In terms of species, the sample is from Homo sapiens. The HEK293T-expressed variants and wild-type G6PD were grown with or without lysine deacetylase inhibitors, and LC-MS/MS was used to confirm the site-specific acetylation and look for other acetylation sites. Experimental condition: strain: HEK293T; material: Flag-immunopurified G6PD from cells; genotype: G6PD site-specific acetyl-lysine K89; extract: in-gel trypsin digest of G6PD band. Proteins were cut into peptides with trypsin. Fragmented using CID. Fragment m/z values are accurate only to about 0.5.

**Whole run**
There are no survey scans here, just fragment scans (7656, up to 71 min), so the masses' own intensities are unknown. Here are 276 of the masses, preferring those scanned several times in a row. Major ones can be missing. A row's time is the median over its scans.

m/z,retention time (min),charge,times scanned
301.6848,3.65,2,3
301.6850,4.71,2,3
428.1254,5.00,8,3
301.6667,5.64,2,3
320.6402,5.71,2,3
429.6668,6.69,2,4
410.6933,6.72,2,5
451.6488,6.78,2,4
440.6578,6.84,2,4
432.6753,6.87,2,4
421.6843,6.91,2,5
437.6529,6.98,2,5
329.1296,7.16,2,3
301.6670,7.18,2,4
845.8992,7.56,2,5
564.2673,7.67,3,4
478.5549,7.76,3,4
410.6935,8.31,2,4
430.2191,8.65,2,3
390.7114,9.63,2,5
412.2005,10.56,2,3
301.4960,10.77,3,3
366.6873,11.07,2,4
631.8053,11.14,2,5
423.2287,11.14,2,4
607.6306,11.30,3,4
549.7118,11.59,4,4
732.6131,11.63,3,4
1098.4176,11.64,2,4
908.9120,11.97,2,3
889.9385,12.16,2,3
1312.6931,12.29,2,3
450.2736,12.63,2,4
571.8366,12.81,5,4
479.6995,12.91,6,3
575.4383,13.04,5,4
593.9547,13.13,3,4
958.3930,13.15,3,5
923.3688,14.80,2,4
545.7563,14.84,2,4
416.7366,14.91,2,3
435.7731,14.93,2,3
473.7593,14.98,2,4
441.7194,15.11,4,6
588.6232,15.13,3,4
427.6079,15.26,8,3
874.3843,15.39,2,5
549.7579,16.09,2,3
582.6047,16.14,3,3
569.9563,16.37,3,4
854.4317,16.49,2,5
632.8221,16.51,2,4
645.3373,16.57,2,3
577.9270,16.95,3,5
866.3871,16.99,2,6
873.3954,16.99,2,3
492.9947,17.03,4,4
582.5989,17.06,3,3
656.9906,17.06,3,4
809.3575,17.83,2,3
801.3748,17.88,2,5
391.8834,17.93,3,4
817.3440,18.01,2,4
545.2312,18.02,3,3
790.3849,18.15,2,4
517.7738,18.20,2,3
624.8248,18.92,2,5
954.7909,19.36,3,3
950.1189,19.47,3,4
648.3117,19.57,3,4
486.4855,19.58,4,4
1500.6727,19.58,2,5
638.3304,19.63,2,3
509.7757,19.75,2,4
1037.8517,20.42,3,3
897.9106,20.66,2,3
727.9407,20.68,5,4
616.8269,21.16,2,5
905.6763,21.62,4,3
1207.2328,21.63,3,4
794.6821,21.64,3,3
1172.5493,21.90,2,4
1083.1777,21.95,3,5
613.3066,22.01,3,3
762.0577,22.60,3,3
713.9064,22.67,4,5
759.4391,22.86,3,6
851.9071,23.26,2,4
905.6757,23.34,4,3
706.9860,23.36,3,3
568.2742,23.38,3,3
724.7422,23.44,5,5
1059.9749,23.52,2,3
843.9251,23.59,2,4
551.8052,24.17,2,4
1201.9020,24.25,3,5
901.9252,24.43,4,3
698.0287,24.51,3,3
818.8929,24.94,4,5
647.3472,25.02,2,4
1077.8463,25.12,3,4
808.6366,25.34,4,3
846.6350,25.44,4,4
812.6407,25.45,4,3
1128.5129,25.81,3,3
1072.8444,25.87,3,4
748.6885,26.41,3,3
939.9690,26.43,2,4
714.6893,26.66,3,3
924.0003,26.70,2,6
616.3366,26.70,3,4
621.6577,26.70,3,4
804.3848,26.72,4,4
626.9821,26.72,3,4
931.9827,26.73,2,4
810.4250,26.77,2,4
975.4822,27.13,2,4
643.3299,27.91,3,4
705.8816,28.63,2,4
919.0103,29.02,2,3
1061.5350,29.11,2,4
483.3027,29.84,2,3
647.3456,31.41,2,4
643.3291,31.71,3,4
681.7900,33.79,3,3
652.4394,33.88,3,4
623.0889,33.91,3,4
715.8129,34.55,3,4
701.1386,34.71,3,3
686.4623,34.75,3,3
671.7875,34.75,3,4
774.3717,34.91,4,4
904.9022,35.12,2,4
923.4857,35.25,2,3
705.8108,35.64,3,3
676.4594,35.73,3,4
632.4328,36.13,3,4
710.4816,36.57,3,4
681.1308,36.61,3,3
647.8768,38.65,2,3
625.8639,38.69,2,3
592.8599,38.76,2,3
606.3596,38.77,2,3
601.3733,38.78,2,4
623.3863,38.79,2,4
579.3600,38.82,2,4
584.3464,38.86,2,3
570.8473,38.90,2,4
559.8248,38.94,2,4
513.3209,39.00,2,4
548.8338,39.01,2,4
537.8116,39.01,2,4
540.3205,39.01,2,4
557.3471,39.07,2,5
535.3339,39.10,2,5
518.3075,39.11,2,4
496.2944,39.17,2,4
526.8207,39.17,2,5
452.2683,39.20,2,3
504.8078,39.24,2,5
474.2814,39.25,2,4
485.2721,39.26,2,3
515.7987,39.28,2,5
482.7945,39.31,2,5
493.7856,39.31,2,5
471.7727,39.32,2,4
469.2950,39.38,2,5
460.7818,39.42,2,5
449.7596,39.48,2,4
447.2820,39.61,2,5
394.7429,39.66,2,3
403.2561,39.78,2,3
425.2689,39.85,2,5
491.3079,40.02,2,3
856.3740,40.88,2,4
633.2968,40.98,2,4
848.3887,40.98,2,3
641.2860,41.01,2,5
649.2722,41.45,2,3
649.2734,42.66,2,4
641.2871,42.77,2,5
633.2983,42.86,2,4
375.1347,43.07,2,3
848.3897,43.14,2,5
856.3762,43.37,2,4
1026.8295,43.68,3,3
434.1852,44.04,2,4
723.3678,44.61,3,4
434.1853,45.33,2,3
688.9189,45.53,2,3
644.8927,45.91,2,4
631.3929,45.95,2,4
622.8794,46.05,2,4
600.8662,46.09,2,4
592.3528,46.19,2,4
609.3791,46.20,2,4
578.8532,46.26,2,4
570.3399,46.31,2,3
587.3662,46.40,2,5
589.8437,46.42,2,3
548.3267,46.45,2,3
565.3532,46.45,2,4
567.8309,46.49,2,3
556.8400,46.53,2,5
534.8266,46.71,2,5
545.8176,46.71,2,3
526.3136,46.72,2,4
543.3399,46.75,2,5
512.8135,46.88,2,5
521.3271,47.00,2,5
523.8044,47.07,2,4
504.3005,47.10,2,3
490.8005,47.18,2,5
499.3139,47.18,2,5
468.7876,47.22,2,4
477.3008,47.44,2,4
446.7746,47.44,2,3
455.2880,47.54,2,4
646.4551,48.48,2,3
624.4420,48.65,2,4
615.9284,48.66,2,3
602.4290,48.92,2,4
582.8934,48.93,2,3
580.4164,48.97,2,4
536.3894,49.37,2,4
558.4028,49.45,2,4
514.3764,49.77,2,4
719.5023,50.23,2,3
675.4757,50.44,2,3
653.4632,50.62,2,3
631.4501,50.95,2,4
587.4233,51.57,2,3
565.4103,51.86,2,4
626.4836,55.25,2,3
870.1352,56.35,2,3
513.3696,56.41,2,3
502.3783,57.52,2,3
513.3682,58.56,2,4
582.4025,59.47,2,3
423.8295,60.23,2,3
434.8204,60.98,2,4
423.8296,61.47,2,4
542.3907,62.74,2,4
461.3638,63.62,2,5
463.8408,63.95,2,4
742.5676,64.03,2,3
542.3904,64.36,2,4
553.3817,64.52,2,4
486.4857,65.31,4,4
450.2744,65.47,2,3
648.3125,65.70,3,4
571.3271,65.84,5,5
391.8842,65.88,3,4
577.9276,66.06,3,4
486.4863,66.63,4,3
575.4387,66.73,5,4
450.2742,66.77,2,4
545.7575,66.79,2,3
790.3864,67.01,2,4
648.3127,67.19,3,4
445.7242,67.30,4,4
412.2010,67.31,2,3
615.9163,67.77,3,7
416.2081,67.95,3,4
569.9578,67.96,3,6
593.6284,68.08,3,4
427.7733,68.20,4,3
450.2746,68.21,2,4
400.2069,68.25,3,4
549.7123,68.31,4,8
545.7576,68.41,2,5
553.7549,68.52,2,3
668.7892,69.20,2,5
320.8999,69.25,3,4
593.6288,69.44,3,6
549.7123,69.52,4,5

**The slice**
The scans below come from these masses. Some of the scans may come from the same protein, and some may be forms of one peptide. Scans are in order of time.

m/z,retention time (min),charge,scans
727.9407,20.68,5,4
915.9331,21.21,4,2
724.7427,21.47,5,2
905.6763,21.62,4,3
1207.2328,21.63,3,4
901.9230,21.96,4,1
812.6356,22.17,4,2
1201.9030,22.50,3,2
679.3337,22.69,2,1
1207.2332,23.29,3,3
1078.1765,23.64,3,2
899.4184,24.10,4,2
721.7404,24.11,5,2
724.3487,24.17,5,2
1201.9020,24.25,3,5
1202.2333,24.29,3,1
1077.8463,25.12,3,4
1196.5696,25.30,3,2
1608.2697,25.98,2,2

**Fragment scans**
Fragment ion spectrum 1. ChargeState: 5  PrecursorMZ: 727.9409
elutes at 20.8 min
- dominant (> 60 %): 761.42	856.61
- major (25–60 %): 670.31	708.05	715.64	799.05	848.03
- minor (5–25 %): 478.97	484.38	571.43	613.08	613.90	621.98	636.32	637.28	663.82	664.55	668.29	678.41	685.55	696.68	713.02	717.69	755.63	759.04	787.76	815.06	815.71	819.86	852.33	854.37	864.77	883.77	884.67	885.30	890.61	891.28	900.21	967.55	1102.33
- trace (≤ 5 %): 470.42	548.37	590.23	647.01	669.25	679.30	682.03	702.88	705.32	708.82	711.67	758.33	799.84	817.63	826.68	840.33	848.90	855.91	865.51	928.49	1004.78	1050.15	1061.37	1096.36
Ranked matches:
* DVMQNHLLQM(+31.99)LC(+57.02)LVAM(+15.99)EKPASTNSDDVRDEK	0.20
* DVM(+31.99)QNHLLQMLC(+57.02)LVAM(+15.99)EKPASTNSDDVRDEK	0.15
From: Glucose-6-phosphate 1-dehydrogenase (G6PD, P11413), if the peptide is right
Peak annotations for the leading candidate: 761.42 (y6); 799.05 (y21+++); 708.05 (y19+++); 670.31 (y18+++); 621.98 (b10++); 637.28 (y17+++); 815.06 (b13++); 678.41 (b11++); 891.28 (b15-H2O++ or b15-NH3++)

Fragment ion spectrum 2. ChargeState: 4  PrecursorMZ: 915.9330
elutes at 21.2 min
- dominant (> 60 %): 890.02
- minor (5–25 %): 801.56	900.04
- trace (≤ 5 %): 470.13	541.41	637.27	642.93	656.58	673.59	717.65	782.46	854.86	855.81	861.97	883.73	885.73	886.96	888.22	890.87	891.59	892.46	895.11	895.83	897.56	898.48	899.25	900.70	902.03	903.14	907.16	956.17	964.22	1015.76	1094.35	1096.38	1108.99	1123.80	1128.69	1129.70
Ranked matches: not identified

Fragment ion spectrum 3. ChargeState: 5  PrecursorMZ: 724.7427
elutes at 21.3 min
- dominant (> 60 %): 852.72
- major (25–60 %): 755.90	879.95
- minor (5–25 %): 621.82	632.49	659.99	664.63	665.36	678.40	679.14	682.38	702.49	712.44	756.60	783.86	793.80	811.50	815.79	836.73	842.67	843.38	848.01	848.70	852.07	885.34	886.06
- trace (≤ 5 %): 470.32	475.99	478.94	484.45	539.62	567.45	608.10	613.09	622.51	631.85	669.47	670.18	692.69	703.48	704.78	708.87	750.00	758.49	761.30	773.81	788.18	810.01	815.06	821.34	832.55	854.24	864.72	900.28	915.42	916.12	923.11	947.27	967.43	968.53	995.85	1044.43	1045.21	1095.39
Ranked matches:
* DVM(+15.99)QNHLLQM(+15.99)LC(+57.02)LVAMEKPASTNSDDVRDEK	0.90
From: Glucose-6-phosphate 1-dehydrogenase (G6PD, P11413)
Peak annotations: 755.90 (y20+++); 793.80 (y21+++); 702.49 (y19+++); 842.67 (y22+++ or b22-H2O+++); 885.34 (y23+++); 664.63 (y18+++); 854.24 (b7); 967.43 (b8)

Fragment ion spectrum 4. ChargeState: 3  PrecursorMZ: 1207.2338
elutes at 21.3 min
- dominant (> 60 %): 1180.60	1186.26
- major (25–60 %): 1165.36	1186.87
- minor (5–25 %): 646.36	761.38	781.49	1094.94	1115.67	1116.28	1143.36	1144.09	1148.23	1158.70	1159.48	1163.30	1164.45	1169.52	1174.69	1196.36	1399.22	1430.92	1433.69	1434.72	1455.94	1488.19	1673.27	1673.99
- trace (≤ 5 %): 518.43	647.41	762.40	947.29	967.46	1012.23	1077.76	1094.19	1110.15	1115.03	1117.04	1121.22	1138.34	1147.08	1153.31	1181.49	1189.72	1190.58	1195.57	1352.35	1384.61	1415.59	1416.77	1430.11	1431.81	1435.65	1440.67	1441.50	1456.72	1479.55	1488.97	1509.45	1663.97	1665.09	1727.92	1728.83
Ranked matches:
* DVM(+15.99)QNHLLQM(+15.99)LC(+57.02)LVAMEKPASTNSDDVRDEK	0.85
From: Glucose-6-phosphate 1-dehydrogenase (G6PD, P11413)
Peak annotations: 1180.60 (y21-H2O++); 1433.69 (y13); 646.36 (y5); 1434.72 (y13 13C); 1115.67 (b29+++); 761.38 (y6); 781.49 (y14++); 1189.72 (y21++); 1415.59 (y13-H2O); 647.41 (y5 13C); 967.46 (b8); 1727.92 (b14); 762.40 (y6 13C); 1430.11 (b25++); 1728.83 (b14 13C); 1416.77 (y13-H2O 13C); 1094.19 (b18++)

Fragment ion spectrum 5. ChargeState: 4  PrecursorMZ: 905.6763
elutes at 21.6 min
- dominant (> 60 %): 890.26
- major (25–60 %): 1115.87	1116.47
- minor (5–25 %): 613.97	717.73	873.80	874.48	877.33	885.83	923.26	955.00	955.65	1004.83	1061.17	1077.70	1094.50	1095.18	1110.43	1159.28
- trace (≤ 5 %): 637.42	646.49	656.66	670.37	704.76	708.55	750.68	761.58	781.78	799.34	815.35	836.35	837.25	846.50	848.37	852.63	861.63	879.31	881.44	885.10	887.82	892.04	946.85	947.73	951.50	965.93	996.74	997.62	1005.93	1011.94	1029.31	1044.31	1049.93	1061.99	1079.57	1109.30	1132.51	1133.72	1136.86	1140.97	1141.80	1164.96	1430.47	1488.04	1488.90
Same neutral mass as scan 4, at another charge and at about the same time. A modification may sit on another residue here, which would move the fragments between the two sites. Recurring here: scan 4's b18++, b29+++ and y5.
Ranked matches:
* DVMQNHLLQM(+15.99)LC(+57.02)LVAM(+15.99)EKPASTNSDDVRDEK	0.80
* DVM(+15.99)QNHLLQMLC(+57.02)LVAM(+15.99)EKPASTNSDDVRDEK	0.20
From: Glucose-6-phosphate 1-dehydrogenase (G6PD, P11413)
Peak annotations for the leading candidate: 1115.87 (b29+++); 1094.50 (b18++); 1004.83 (y18++); 955.00 (y17++); 1061.17 (y19++); 892.04 (b15++); 646.49 (y5); 951.50 (b8); 1079.57 (b9)

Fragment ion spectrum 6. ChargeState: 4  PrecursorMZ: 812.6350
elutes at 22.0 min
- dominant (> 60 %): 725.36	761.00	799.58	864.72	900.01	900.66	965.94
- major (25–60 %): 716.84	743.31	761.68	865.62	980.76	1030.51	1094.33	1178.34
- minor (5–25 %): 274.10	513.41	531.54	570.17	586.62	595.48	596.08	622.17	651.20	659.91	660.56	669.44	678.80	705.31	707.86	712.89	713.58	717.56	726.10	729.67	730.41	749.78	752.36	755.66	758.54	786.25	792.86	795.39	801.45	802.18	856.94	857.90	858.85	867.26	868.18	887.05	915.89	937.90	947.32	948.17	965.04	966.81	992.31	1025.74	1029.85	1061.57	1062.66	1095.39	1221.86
Relative to scan 4, the neutral mass is about 372.17 Da lighter. Shared peaks include that scan's b18++. Moved by the same mass, divided by the ion's charge: that scan's y5 to 274.10 (y2 here), y13 to 1061.57 (y10 here), y14++ to 595.48 (y11++ here).
Ranked matches:
* DVM(+15.99)QNHLLQM(+15.99)LC(+57.02)LVAMEKPASTNSDDVR	0.95
From: Glucose-6-phosphate 1-dehydrogenase (G6PD, P11413)
Peak annotations: 864.72 (b14++); 900.01 (b15++); 965.94 (b16++); 725.36 (y13++); 761.00 (y14++); 1094.33 (b18++); 1178.34 (b20++); 531.54 (y10++); 659.91 (y12++); 758.54 (b12++); 867.26 (y16++); 1061.57 (y10); 801.45 (y15-H2O++); 1029.85 (b17++); 947.32 (y17++ or y9-NH3); 274.10 (y2); 595.48 (y11++); 992.31 (b26+++); 705.31 (y6); 622.17 (b10++); 1062.66 (y10 13C); 1221.86 (b21++); 937.90 (y17-H2O++)

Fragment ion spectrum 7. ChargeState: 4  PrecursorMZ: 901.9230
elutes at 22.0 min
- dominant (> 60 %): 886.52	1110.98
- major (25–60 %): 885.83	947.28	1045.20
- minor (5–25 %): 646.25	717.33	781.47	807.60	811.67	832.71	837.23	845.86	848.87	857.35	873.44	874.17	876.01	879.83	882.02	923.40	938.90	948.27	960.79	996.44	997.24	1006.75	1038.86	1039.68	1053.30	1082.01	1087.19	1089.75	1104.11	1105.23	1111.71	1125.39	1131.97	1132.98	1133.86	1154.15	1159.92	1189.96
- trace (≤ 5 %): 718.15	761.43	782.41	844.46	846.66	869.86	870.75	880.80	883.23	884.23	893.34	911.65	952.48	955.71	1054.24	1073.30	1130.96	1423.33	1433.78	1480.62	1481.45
Ranked matches:
* DVMQN(+0.98)HLLQM(+15.99)LC(+57.02)LVAMEKPASTNSDDVRDEK	0.40
* DVMQ(+0.98)NHLLQM(+15.99)LC(+57.02)LVAMEKPASTNSDDVRDEK	0.35
* DVMQNHLLQ(+0.98)M(+15.99)LC(+57.02)LVAMEKPASTNSDDVRDEK	0.10
* DVM(+15.99)QNHLLQ(+0.98)MLC(+57.02)LVAMEKPASTNSDDVRDEK	0.05
From: Glucose-6-phosphate 1-dehydrogenase (G6PD, P11413)
Peak annotations for the leading candidate: 1110.98 (b29+++); 947.28 (y17++); 1053.30 (y19++); 996.44 (y18++); 781.47 (y14++); 960.79 (y25+++); 845.86 (y15++); 646.25 (y5); 911.65 (y16++); 761.43 (y6); 952.48 (b8); 1433.78 (y13)

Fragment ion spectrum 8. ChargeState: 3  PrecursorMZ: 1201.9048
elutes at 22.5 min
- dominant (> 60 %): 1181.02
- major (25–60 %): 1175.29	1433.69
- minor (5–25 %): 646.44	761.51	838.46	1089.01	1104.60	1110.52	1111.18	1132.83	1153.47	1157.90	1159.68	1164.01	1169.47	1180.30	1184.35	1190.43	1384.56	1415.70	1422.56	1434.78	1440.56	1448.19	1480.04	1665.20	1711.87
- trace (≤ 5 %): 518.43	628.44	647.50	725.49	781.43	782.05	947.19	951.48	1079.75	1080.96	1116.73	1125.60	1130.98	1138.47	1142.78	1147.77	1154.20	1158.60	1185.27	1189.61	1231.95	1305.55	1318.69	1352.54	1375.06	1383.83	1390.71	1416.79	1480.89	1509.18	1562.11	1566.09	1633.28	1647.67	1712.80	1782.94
Compared with scan 4, the neutral mass is about 15.99 Da lighter. Recurring here: that scan's y5, y6, y13, y14++ and y21++. Shifted by that mass, divided by the ion's charge: scan 4's b8 to 951.48, b14 to 1711.87, b25++ to 1422.56, b29+++ to 1110.52.
Ranked matches:
* DVMQNHLLQM(+15.99)LC(+57.02)LVAMEKPASTNSDDVRDEK	0.98
From: Glucose-6-phosphate 1-dehydrogenase (G6PD, P11413)
Peak annotations: 1181.02 (y21-H2O++ or y21-NH3++); 1433.69 (y13); 1480.04 (b26++); 1110.52 (b29+++); 1164.01 (y30+++); 1422.56 (b25++); 646.44 (y5); 1434.78 (y13 13C); 761.51 (y6); 1665.20 (b29++); 1153.47 (b30+++); 1440.56 (y25++); 1711.87 (b14); 1415.70 (y13-H2O); 838.46 (b7); 951.48 (b8); 1782.94 (b15); 1079.75 (b9); 1383.83 (y24++); 1566.09 (y27++); 1712.80 (b14 13C); 1416.79 (y13-H2O 13C); 628.44 (y5-H2O); 647.50 (y5 13C); 1189.61 (y21++); 781.43 (y14++); 725.49 (b6); 947.19 (y17++)

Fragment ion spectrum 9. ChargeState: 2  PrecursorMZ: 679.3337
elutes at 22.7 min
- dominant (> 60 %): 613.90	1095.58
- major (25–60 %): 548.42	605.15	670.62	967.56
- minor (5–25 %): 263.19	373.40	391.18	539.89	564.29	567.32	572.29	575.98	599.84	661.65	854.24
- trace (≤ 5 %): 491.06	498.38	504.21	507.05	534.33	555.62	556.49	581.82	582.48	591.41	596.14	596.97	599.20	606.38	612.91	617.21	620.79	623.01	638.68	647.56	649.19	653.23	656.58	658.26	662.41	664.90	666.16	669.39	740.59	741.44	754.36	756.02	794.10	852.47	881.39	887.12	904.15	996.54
Ranked matches:
* DVM(+15.99)QNHLLQML	0.99
From: Glucose-6-phosphate 1-dehydrogenase (G6PD, P11413)
Peak annotations: 613.90 (b10++); 1095.58 (b9); 967.56 (b8); 670.62 (p-H2O++); 548.42 (b9++); 572.29 (y9++); 854.24 (b7); 263.19 (y2); 391.18 (y3); 741.44 (b6)

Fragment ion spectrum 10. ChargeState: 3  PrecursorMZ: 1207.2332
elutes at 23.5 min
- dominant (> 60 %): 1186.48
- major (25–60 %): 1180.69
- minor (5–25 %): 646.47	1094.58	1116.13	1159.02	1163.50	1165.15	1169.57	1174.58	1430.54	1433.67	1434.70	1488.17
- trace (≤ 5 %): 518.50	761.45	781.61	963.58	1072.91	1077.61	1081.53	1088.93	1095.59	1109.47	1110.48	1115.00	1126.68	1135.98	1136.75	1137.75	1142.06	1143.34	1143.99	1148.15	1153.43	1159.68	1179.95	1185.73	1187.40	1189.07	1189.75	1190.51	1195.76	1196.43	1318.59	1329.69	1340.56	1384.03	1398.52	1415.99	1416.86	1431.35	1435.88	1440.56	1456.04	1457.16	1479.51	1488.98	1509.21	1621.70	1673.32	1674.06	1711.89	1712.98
Ranked matches:
* DVM(+15.99)QNHLLQM(+15.99)LC(+57.02)LVAMEKPASTNSDDVRDEK	0.50
* DVM(+15.99)QNHLLQMLC(+57.02)LVAM(+15.99)EKPASTNSDDVRDEK	0.40
From: Glucose-6-phosphate 1-dehydrogenase (G6PD, P11413)
Peak annotations for the leading candidate: 1180.69 (y21-H2O++); 1488.17 (b26++); 1159.02 (b30+++); 1430.54 (b25++); 1433.67 (y13); 646.47 (y5); 1434.70 (y13 13C); 761.45 (y6); 1189.75 (y21++); 963.58 (y8); 781.61 (y14++); 1384.03 (y24++)

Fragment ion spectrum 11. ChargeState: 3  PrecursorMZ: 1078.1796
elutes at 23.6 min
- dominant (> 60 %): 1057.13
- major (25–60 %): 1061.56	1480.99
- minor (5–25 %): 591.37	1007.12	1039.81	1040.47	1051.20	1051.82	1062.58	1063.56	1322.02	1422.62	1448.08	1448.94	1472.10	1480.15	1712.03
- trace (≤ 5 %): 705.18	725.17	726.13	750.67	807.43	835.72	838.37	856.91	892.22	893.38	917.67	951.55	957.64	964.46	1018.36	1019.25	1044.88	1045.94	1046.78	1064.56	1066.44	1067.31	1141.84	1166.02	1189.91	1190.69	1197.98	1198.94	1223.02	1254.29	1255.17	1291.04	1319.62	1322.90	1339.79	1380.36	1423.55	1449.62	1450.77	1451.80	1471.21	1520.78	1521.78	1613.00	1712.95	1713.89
Ranked matches:
* DVMQNHLLQ(+0.98)M(+15.99)LC(+57.02)LVAMEKPASTNSDDVR	0.35
* DVMQNHLLQM(+15.99)LC(+57.02)LVAMEKPASTNSDDVR at M+1	0.25
* DVMQNHLLQM(+15.99)LC(+57.02)LVAMEKPASTN(+0.98)SDDVR	0.15
From: Glucose-6-phosphate 1-dehydrogenase (G6PD, P11413), if the peptide is right
Peak annotations for the leading candidate: 1061.56 (y10); 1480.15 (b26++); 1322.02 (b23++); 1422.62 (b25++); 591.37 (y5); 951.55 (b8); 838.37 (b7); 1380.36 (y24++); 1141.84 (y20++); 1449.62 (y13); 856.91 (b14++); 807.43 (b13++); 964.46 (y9); 1520.78 (y14)

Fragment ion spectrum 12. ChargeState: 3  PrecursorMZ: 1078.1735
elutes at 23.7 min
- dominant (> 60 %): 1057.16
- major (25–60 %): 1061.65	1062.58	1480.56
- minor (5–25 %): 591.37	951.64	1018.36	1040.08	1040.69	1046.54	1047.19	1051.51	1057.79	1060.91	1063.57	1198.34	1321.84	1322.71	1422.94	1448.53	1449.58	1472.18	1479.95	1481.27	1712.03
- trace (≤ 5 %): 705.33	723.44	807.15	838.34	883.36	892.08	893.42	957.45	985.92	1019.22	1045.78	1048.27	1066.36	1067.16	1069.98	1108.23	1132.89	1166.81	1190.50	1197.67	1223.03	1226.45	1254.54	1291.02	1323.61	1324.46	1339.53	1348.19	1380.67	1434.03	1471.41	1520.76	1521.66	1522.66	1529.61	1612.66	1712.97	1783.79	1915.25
Ranked matches:
* DVMQNHLLQM(+15.99)LC(+57.02)LVAMEKPASTN(+0.98)SDDVR	0.45
* DVMQNHLLQ(+0.98)M(+15.99)LC(+57.02)LVAMEKPASTNSDDVR	0.10
* DVMQNHLLQM(+15.99)LC(+57.02)LVAMEKPASTNSDDVR at M+1	0.05
From: Glucose-6-phosphate 1-dehydrogenase (G6PD, P11413), if the peptide is right
Peak annotations for the leading candidate: 1061.65 (b9-H2O); 1480.56 (b26++); 1321.84 (b23++ or b11-H2O); 1040.08 (y27+++); 1051.51 (a9); 1712.03 (b14); 1422.94 (b25++); 591.37 (y5); 1198.34 (y21++); 951.64 (b8); 1712.97 (b14 13C); 807.15 (b13++); 1190.50 (y11); 838.34 (b7); 892.08 (b15++)

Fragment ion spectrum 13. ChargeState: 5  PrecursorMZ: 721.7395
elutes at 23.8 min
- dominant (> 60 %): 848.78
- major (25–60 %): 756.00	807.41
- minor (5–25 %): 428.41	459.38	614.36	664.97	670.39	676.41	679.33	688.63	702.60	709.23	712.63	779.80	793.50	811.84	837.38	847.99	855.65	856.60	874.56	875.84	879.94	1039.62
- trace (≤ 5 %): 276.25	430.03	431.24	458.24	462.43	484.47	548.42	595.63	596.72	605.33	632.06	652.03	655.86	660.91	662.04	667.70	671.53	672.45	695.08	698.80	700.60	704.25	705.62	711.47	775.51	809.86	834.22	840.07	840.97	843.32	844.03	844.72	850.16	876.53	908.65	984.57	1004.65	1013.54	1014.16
Ranked matches:
* DVM(+15.99)QN(+0.98)HLLQMLC(+57.02)LVAMEKPASTNSDDVRDEK	0.20
* DVM(+15.99)Q(+0.98)NHLLQMLC(+57.02)LVAMEKPASTNSDDVRDEK	0.15
* DVMQN(+0.98)HLLQM(+15.99)LC(+57.02)LVAMEKPASTNSDDVRDEK	0.05
From: Glucose-6-phosphate 1-dehydrogenase (G6PD, P11413), if the peptide is right
Peak annotations for the leading candidate: 756.00 (y20+++); 807.41 (b13++); 879.94 (y23+++); 1039.62 (y27+++); 876.53 (y7); 276.25 (y2); 605.33 (b5)

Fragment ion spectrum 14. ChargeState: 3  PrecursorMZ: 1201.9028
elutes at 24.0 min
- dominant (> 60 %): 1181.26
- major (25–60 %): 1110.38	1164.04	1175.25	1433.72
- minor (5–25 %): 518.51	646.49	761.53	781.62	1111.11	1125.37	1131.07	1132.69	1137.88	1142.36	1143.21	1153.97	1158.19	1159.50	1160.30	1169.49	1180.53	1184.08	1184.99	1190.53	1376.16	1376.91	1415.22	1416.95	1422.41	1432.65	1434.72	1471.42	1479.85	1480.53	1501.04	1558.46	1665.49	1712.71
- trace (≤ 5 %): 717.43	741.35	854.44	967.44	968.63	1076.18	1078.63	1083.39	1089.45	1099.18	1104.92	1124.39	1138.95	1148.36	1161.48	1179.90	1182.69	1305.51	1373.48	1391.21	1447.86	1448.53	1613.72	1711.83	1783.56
The same precursor as scan 8. A modification may sit on another residue here, which would move the fragments between the two sites. The peaks in common include that scan's b25++, b26++, b29+++, y5, y6, y13, y14++ and y30+++.
Ranked matches:
* DVM(+15.99)QNHLLQMLC(+57.02)LVAMEKPASTNSDDVRDEK	0.90
From: Glucose-6-phosphate 1-dehydrogenase (G6PD, P11413)
Peak annotations: 1110.38 (b29+++); 1164.04 (y30+++); 1433.72 (y13); 1422.41 (b25++); 1434.72 (y13 13C); 1479.85 (b26++); 646.49 (y5); 1432.65 (y25++); 761.53 (y6); 1376.16 (y24++); 781.62 (y14++); 1501.04 (y26++); 1712.71 (b14 13C); 1711.83 (b14); 854.44 (b7); 967.44 (b8); 741.35 (b6); 1078.63 (b9-NH3); 717.43 (y13++); 968.63 (b8 13C)

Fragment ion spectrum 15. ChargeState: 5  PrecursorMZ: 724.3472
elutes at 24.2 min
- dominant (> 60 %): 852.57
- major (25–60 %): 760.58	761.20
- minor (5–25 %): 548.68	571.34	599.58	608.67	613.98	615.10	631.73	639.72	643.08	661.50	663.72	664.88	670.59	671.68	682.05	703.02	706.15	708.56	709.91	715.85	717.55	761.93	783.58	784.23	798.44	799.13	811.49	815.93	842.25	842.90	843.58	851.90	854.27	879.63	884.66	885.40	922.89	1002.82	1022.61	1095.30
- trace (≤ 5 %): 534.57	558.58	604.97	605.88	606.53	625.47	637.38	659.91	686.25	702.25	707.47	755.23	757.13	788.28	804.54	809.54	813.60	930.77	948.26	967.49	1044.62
Ranked matches: unassigned

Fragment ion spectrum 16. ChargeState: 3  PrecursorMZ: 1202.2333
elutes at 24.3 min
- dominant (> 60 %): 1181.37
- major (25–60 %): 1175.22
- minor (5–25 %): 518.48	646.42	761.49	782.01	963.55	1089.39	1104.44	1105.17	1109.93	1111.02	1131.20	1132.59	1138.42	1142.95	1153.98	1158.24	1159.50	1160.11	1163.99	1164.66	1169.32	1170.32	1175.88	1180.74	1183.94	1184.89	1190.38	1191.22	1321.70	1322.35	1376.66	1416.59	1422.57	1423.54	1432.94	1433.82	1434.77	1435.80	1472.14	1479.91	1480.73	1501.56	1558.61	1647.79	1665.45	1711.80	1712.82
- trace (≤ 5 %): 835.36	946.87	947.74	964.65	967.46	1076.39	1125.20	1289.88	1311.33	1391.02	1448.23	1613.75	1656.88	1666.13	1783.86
Compared with scan 8, the neutral mass is about 0.99 Da heavier. Recurring here: scan 8's b14, b25++, b29++, y5, y6 and y30+++.
Ranked matches:
* DVM(+15.99)QNHLLQMLC(+57.02)LVAMEKPASTN(+0.98)SDDVRDEK	0.75
From: Glucose-6-phosphate 1-dehydrogenase (G6PD, P11413), if the peptide is right
Peak annotations: 1181.37 (y21-H2O++); 1434.77 (y13); 963.55 (y8); 646.42 (y5); 1321.70 (b23++ or b11-H2O); 1190.38 (y21++); 1163.99 (y30+++); 1422.57 (b25++); 1153.98 (b30+++); 761.49 (y6); 1131.20 (y29+++); 1665.45 (b29++); 1501.56 (y26++); 1432.94 (y25++); 1711.80 (b14); 1435.80 (y13 13C); 1712.82 (b14 13C); 1558.61 (y27++); 782.01 (y14++); 964.65 (y8 13C); 947.74 (y17++); 967.46 (b8)

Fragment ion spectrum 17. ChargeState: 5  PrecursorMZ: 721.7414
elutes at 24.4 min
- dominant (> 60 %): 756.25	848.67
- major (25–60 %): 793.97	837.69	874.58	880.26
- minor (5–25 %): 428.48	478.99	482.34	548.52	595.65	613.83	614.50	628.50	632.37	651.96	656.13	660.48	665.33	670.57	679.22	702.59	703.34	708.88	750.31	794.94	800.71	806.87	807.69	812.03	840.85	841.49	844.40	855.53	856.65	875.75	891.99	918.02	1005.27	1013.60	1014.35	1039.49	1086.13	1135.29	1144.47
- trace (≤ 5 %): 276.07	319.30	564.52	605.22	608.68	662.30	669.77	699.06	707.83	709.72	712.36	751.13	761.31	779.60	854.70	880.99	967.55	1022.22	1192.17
Compared with scan 3, this peptide measures about 15.01 Da lighter. Recurring here: that scan's b8, y20+++ and y21+++. Moved by the same mass, divided by the ion's charge: that scan's y23+++ to 880.26.
Ranked matches:
* DVM(+15.99)QNHLLQMLC(+57.02)LVAMEKPASTN(+0.98)SDDVRDEK	0.55
* DVM(+15.99)QNHLLQMLC(+57.02)LVAMEKPASTNSDDVRDEK at M+1	0.15
* DVMQNHLLQM(+15.99)LC(+57.02)LVAMEKPASTN(+0.98)SDDVRDEK	0.10
* DVMQNH(+15.99)LLQMLC(+57.02)LVAMEKPASTN(+0.98)SDDVRDEK	0.05
From: Glucose-6-phosphate 1-dehydrogenase (G6PD, P11413)
Peak annotations for the leading candidate: 756.25 (y20+++); 880.26 (y23+++); 793.97 (y21+++); 670.57 (b11++); 482.34 (y8++); 665.33 (y18+++); 750.31 (b12++ or y20-H2O+++); 613.83 (b10++); 548.52 (b9++); 856.65 (b14++); 806.87 (b13++); 1086.13 (b18++); 891.99 (b15++); 967.55 (b8); 1022.22 (b17++); 761.31 (y6); 276.07 (y2)

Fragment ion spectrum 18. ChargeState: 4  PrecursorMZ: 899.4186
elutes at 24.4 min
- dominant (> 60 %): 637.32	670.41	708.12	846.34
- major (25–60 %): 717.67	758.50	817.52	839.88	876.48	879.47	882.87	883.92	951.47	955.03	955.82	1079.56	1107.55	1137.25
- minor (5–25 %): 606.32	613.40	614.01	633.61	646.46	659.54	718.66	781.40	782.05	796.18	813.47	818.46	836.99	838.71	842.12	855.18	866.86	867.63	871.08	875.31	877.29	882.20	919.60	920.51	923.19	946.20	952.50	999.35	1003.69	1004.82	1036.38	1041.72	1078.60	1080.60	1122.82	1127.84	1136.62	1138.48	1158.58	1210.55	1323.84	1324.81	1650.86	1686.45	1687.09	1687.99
Against scan 14, this peptide measures about 9.04 Da lighter. The peaks in common include that scan's y5, y13++ and y14++. Moved by the same mass, divided by the ion's charge: scan 14's b29+++ to 1107.55.
Ranked matches:
* DVMQNHLLQMLC(+47.98)LVAM(+15.99)EKPASTNSDDVRDEK	0.85
From: Glucose-6-phosphate 1-dehydrogenase (G6PD, P11413)
Peak annotations: 637.32 (y17+++); 670.41 (y18+++); 846.34 (y15++); 717.67 (y13++); 955.03 (y17++); 951.47 (b8); 876.48 (y7); 879.47 (b15++); 1079.56 (b9); 758.50 (y20+++); 1107.55 (b29+++); 1323.84 (b11); 1080.60 (b9 13C); 1004.82 (y18++); 952.50 (b8 13C); 919.60 (y16++); 781.40 (y14++); 1136.62 (y20++); 1210.55 (b10); 1127.84 (y29+++ or y20-H2O++); 877.29 (y7 13C); 646.46 (y5); 633.61 (y11++); 1324.81 (b11 13C)

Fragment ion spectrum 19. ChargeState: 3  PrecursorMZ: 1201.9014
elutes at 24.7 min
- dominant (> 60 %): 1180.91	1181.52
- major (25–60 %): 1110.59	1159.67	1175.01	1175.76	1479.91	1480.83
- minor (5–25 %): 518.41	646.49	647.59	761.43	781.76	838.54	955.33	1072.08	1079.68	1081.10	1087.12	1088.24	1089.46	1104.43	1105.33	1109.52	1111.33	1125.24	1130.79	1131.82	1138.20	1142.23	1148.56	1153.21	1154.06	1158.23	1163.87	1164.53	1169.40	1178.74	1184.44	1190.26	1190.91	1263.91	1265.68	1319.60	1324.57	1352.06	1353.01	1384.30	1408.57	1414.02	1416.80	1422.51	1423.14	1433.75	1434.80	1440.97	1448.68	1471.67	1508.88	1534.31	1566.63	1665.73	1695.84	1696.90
Same precursor as scan 14. A modification may sit on another residue here, which would move the fragments between the two sites. Recurring here: that scan's b25++, b26++, b29+++, y5, y6, y13 and y30+++.
Ranked matches:
* DVMQNHLLQMLC(+57.02)LVAM(+15.99)EKPASTNSDDVRDEK	0.70
* DVMQNHLLQM(+15.99)LC(+57.02)LVAMEKPASTNSDDVRDEK	0.15
From: Glucose-6-phosphate 1-dehydrogenase (G6PD, P11413)
Peak annotations for the leading candidate: 1110.59 (b29+++); 1479.91 (b26++); 1433.75 (y13); 1422.51 (b25++); 646.49 (y5); 1163.87 (y30+++); 1434.80 (y13 13C); 1153.21 (b30+++); 1130.79 (y29+++); 1508.88 (y26++); 1087.12 (y28+++); 1695.84 (b14); 761.43 (y6); 838.54 (b7); 1319.60 (y12-NH3); 955.33 (y17++); 1696.90 (b14 13C); 1178.74 (y10); 1079.68 (b9); 647.59 (y5 13C); 1265.68 (y11); 1072.08 (b28+++)

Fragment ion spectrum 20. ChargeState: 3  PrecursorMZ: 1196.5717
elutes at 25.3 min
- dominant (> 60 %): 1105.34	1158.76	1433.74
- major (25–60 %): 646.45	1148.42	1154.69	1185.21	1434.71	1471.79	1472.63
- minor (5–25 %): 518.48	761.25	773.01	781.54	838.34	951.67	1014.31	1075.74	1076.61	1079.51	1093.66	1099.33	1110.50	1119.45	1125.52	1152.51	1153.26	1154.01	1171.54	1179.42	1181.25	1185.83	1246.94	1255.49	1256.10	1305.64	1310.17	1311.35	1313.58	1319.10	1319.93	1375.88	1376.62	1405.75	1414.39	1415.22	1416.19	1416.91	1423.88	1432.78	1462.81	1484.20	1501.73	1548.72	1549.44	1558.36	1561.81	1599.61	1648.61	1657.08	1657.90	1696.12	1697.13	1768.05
Relative to scan 14, the neutral mass is about 15.99 Da lighter. Recurring here: scan 14's y5, y6, y13, y14++ and y24++. Moved by the same mass, divided by the ion's charge: scan 14's b7 to 838.34, b8 to 951.67, b25++ to 1414.39, b26++ to 1471.79, b29+++ to 1105.34.
Ranked matches:
* DVMQNHLLQMLC(+57.02)LVAMEKPASTNSDDVRDEK	0.90
From: Glucose-6-phosphate 1-dehydrogenase (G6PD, P11413)
Peak annotations: 1105.34 (b29+++); 1433.74 (y13); 1471.79 (b26++); 646.45 (y5); 1434.71 (y13 13C); 838.34 (b7); 1125.52 (y29+++); 761.25 (y6); 1414.39 (b25++); 1375.88 (y24++); 951.67 (b8); 1657.08 (b29++); 1079.51 (b9); 1305.64 (b11-H2O); 1310.17 (y23-H2O++); 1599.61 (b28++); 1256.10 (b22++); 1561.81 (y14); 1462.81 (b26-H2O++); 1014.31 (b17++); 781.54 (y14++); 1319.10 (y23++); 1255.49 (y22++); 1548.72 (y27-H2O++); 1313.58 (b23++)

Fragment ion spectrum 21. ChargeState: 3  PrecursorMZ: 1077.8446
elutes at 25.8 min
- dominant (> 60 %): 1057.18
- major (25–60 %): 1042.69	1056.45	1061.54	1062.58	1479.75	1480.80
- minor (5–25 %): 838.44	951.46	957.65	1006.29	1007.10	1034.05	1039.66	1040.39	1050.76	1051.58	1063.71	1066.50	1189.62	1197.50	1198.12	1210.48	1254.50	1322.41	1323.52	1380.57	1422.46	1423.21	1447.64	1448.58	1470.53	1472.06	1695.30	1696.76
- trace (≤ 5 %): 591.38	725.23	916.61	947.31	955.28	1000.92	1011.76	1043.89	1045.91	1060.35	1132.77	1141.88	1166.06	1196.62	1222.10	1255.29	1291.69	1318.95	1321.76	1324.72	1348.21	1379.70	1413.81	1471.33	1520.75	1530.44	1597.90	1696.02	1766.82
Relative to scan 14, the neutral mass is about 372.17 Da lighter. Recurring here: that scan's b25++ and b26++. Shifted by that mass, divided by the ion's charge: that scan's y13 to 1061.54 (y10 here), y30+++ to 1039.66 (y27+++ here).
Ranked matches:
* DVMQNHLLQMLC(+57.02)LVAM(+15.99)EKPASTNSDDVR	0.98
From: Glucose-6-phosphate 1-dehydrogenase (G6PD, P11413)
Peak annotations: 1479.75 (b26++); 1061.54 (y10); 1062.58 (y10 13C); 1039.66 (y27+++); 1323.52 (b11); 1051.58 (a9); 1322.41 (y23++); 1448.58 (y13-NH3); 1254.50 (y22++); 1422.46 (b25++); 951.46 (b8); 838.44 (b7); 1189.62 (y11); 957.65 (b16++); 1210.48 (b10); 1197.50 (y21++); 1447.64 (y13-H2O); 1766.82 (b15); 1324.72 (b11 13C); 591.38 (y5); 1379.70 (y24++); 1696.02 (b14); 955.28 (y17++); 725.23 (b6); 1011.76 (y18++)

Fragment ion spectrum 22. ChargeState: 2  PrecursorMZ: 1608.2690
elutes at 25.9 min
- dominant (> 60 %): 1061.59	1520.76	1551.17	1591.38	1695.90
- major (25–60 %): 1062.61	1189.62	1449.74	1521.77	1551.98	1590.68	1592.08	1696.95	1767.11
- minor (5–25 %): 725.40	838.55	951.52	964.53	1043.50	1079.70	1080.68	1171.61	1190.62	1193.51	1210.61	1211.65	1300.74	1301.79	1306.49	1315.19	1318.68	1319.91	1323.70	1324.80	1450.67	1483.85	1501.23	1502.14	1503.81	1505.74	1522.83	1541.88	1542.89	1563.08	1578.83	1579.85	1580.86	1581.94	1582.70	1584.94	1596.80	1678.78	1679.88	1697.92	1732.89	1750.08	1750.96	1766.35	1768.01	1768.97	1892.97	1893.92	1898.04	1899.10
Compared with scan 21, this peptide measures about 15.99 Da lighter. Recurring here: scan 21's b7, b8, b10, b11, b14, b15, y10 and y11.
Ranked matches:
* DVMQNHLLQMLC(+57.02)LVAMEKPASTNSDDVR	0.99
From: Glucose-6-phosphate 1-dehydrogenase (G6PD, P11413)
Peak annotations: 1061.59 (y10); 1551.17 (y27++); 1695.90 (b14); 1520.76 (y14); 1189.62 (y11); 1062.61 (y10 13C); 1521.77 (y14 13C); 1696.95 (b14 13C); 1767.11 (b15); 1449.74 (y13); 1323.70 (b11); 1190.62 (y11 13C); 1318.68 (y12); 1892.97 (y17); 1768.01 (b15 13C); 1210.61 (b10); 1893.92 (y17 13C); 1898.04 (b16); 1079.70 (b9); 1483.85 (b12); 1450.67 (y13 13C); 838.55 (b7); 1043.50 (y10-H2O); 1899.10 (b16 13C); 1678.78 (b14-NH3); 1578.83 (b13-H2O); 1171.61 (y11-H2O); 1679.88 (b14-NH3 13C); 1732.89 (y16); 951.52 (b8); 1300.74 (y12-H2O); 1324.80 (b11 13C); 1596.80 (b13); 1193.51 (b10-NH3); 1503.81 (y14-NH3); 1211.65 (b10 13C); 1080.68 (b9 13C); 1301.79 (y12-H2O 13C); 964.53 (y9); 725.40 (b6); 1541.88 (y27-H2O++); 1501.23 (y26++)

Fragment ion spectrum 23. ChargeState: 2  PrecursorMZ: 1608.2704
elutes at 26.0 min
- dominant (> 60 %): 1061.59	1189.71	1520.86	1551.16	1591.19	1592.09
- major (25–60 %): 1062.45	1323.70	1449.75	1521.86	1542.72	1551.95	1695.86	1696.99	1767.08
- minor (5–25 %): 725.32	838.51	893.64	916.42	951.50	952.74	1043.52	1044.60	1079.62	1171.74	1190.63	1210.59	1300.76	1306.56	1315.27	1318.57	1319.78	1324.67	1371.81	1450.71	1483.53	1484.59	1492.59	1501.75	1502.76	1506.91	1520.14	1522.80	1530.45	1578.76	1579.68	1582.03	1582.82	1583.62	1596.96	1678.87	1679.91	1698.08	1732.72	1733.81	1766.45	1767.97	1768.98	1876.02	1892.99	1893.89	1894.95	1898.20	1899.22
Same precursor as scan 22 and at about the same time. Shared peaks include that scan's y10, y11, y12, y13, y14, y16, y17 and y27++.
Ranked matches:
* DVMQNHLLQMLC(+57.02)LVAMEKPASTNSDDVR	0.99
From: Glucose-6-phosphate 1-dehydrogenase (G6PD, P11413)
Peak annotations: 1061.59 (y10); 1551.16 (y27++); 1520.86 (y14); 1189.71 (y11); 1695.86 (b14); 1062.45 (y10 13C); 1696.99 (b14 13C); 1767.08 (b15); 1449.75 (y13); 1521.86 (y14 13C); 1323.70 (b11); 1190.63 (y11 13C); 1898.20 (b16); 1767.97 (b15 13C); 1318.57 (y12); 1892.99 (y17); 1079.62 (b9); 1210.59 (b10); 951.50 (b8); 1596.96 (b13); 1483.53 (b12); 1300.76 (y12-H2O); 1893.89 (y17 13C); 1324.67 (b11 13C); 1450.71 (y13 13C); 1899.22 (b16 13C); 1171.74 (y11-H2O); 1578.76 (b13-H2O); 1044.60 (y10-NH3); 725.32 (b6); 1678.87 (b14-NH3); 838.51 (b7); 1876.02 (y17-NH3); 893.64 (y8); 1484.59 (b12 13C); 1043.52 (y10-H2O); 1371.81 (y24++); 1679.91 (b14-NH3 13C); 1732.72 (y16)

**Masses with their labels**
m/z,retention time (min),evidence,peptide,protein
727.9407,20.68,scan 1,DVMQNHLLQM(+31.99)LC(+57.02)LVAM(+15.99)EKPASTNSDDVRDEK (only a guess),"G6PD, if the peptide is right"
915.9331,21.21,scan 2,no label,-
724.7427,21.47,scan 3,DVM(+15.99)QNHLLQM(+15.99)LC(+57.02)LVAMEKPASTNSDDVRDEK,G6PD
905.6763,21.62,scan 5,DVMQNHLLQM(+15.99)LC(+57.02)LVAM(+15.99)EKPASTNSDDVRDEK (site uncertain),G6PD
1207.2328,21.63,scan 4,DVM(+15.99)QNHLLQM(+15.99)LC(+57.02)LVAMEKPASTNSDDVRDEK,G6PD
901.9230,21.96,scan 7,DVMQN(+0.98)HLLQM(+15.99)LC(+57.02)LVAMEKPASTNSDDVRDEK (site uncertain),G6PD
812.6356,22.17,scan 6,DVM(+15.99)QNHLLQM(+15.99)LC(+57.02)LVAMEKPASTNSDDVR,G6PD
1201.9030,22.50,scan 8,DVMQNHLLQM(+15.99)LC(+57.02)LVAMEKPASTNSDDVRDEK,G6PD
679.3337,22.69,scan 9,DVM(+15.99)QNHLLQML,G6PD
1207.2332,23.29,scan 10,DVM(+15.99)QNHLLQM(+15.99)LC(+57.02)LVAMEKPASTNSDDVRDEK (site uncertain),G6PD
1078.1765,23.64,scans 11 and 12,DVMQNHLLQM(+15.99)LC(+57.02)LVAMEKPASTN(+0.98)SDDVR (only a guess),"G6PD, if the peptide is right"
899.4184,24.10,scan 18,DVMQNHLLQMLC(+47.98)LVAM(+15.99)EKPASTNSDDVRDEK,G6PD
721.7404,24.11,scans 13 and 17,DVM(+15.99)QNHLLQMLC(+57.02)LVAMEKPASTN(+0.98)SDDVRDEK (modification uncertain),G6PD
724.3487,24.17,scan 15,no label,-
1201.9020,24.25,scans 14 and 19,DVM(+15.99)QNHLLQMLC(+57.02)LVAMEKPASTNSDDVRDEK,G6PD
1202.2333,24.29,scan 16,DVM(+15.99)QNHLLQMLC(+57.02)LVAMEKPASTN(+0.98)SDDVRDEK (uncertain),"G6PD, if the peptide is right"
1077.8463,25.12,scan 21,DVMQNHLLQMLC(+57.02)LVAM(+15.99)EKPASTNSDDVR,G6PD
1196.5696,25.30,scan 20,DVMQNHLLQMLC(+57.02)LVAMEKPASTNSDDVRDEK,G6PD
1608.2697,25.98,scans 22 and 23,DVMQNHLLQMLC(+57.02)LVAMEKPASTNSDDVR,G6PD

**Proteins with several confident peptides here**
- Scans 3, 4, 5, 6, 7, 8, 9, 10, 14, 17, 18, 19, 20, 21, 22 and 23: 3 peptides of Glucose-6-phosphate 1-dehydrogenase (G6PD, P11413). These scans cover residues 258-288 of its 515 residues. Scans 1, 11, 12, 13 and 16 may belong here too.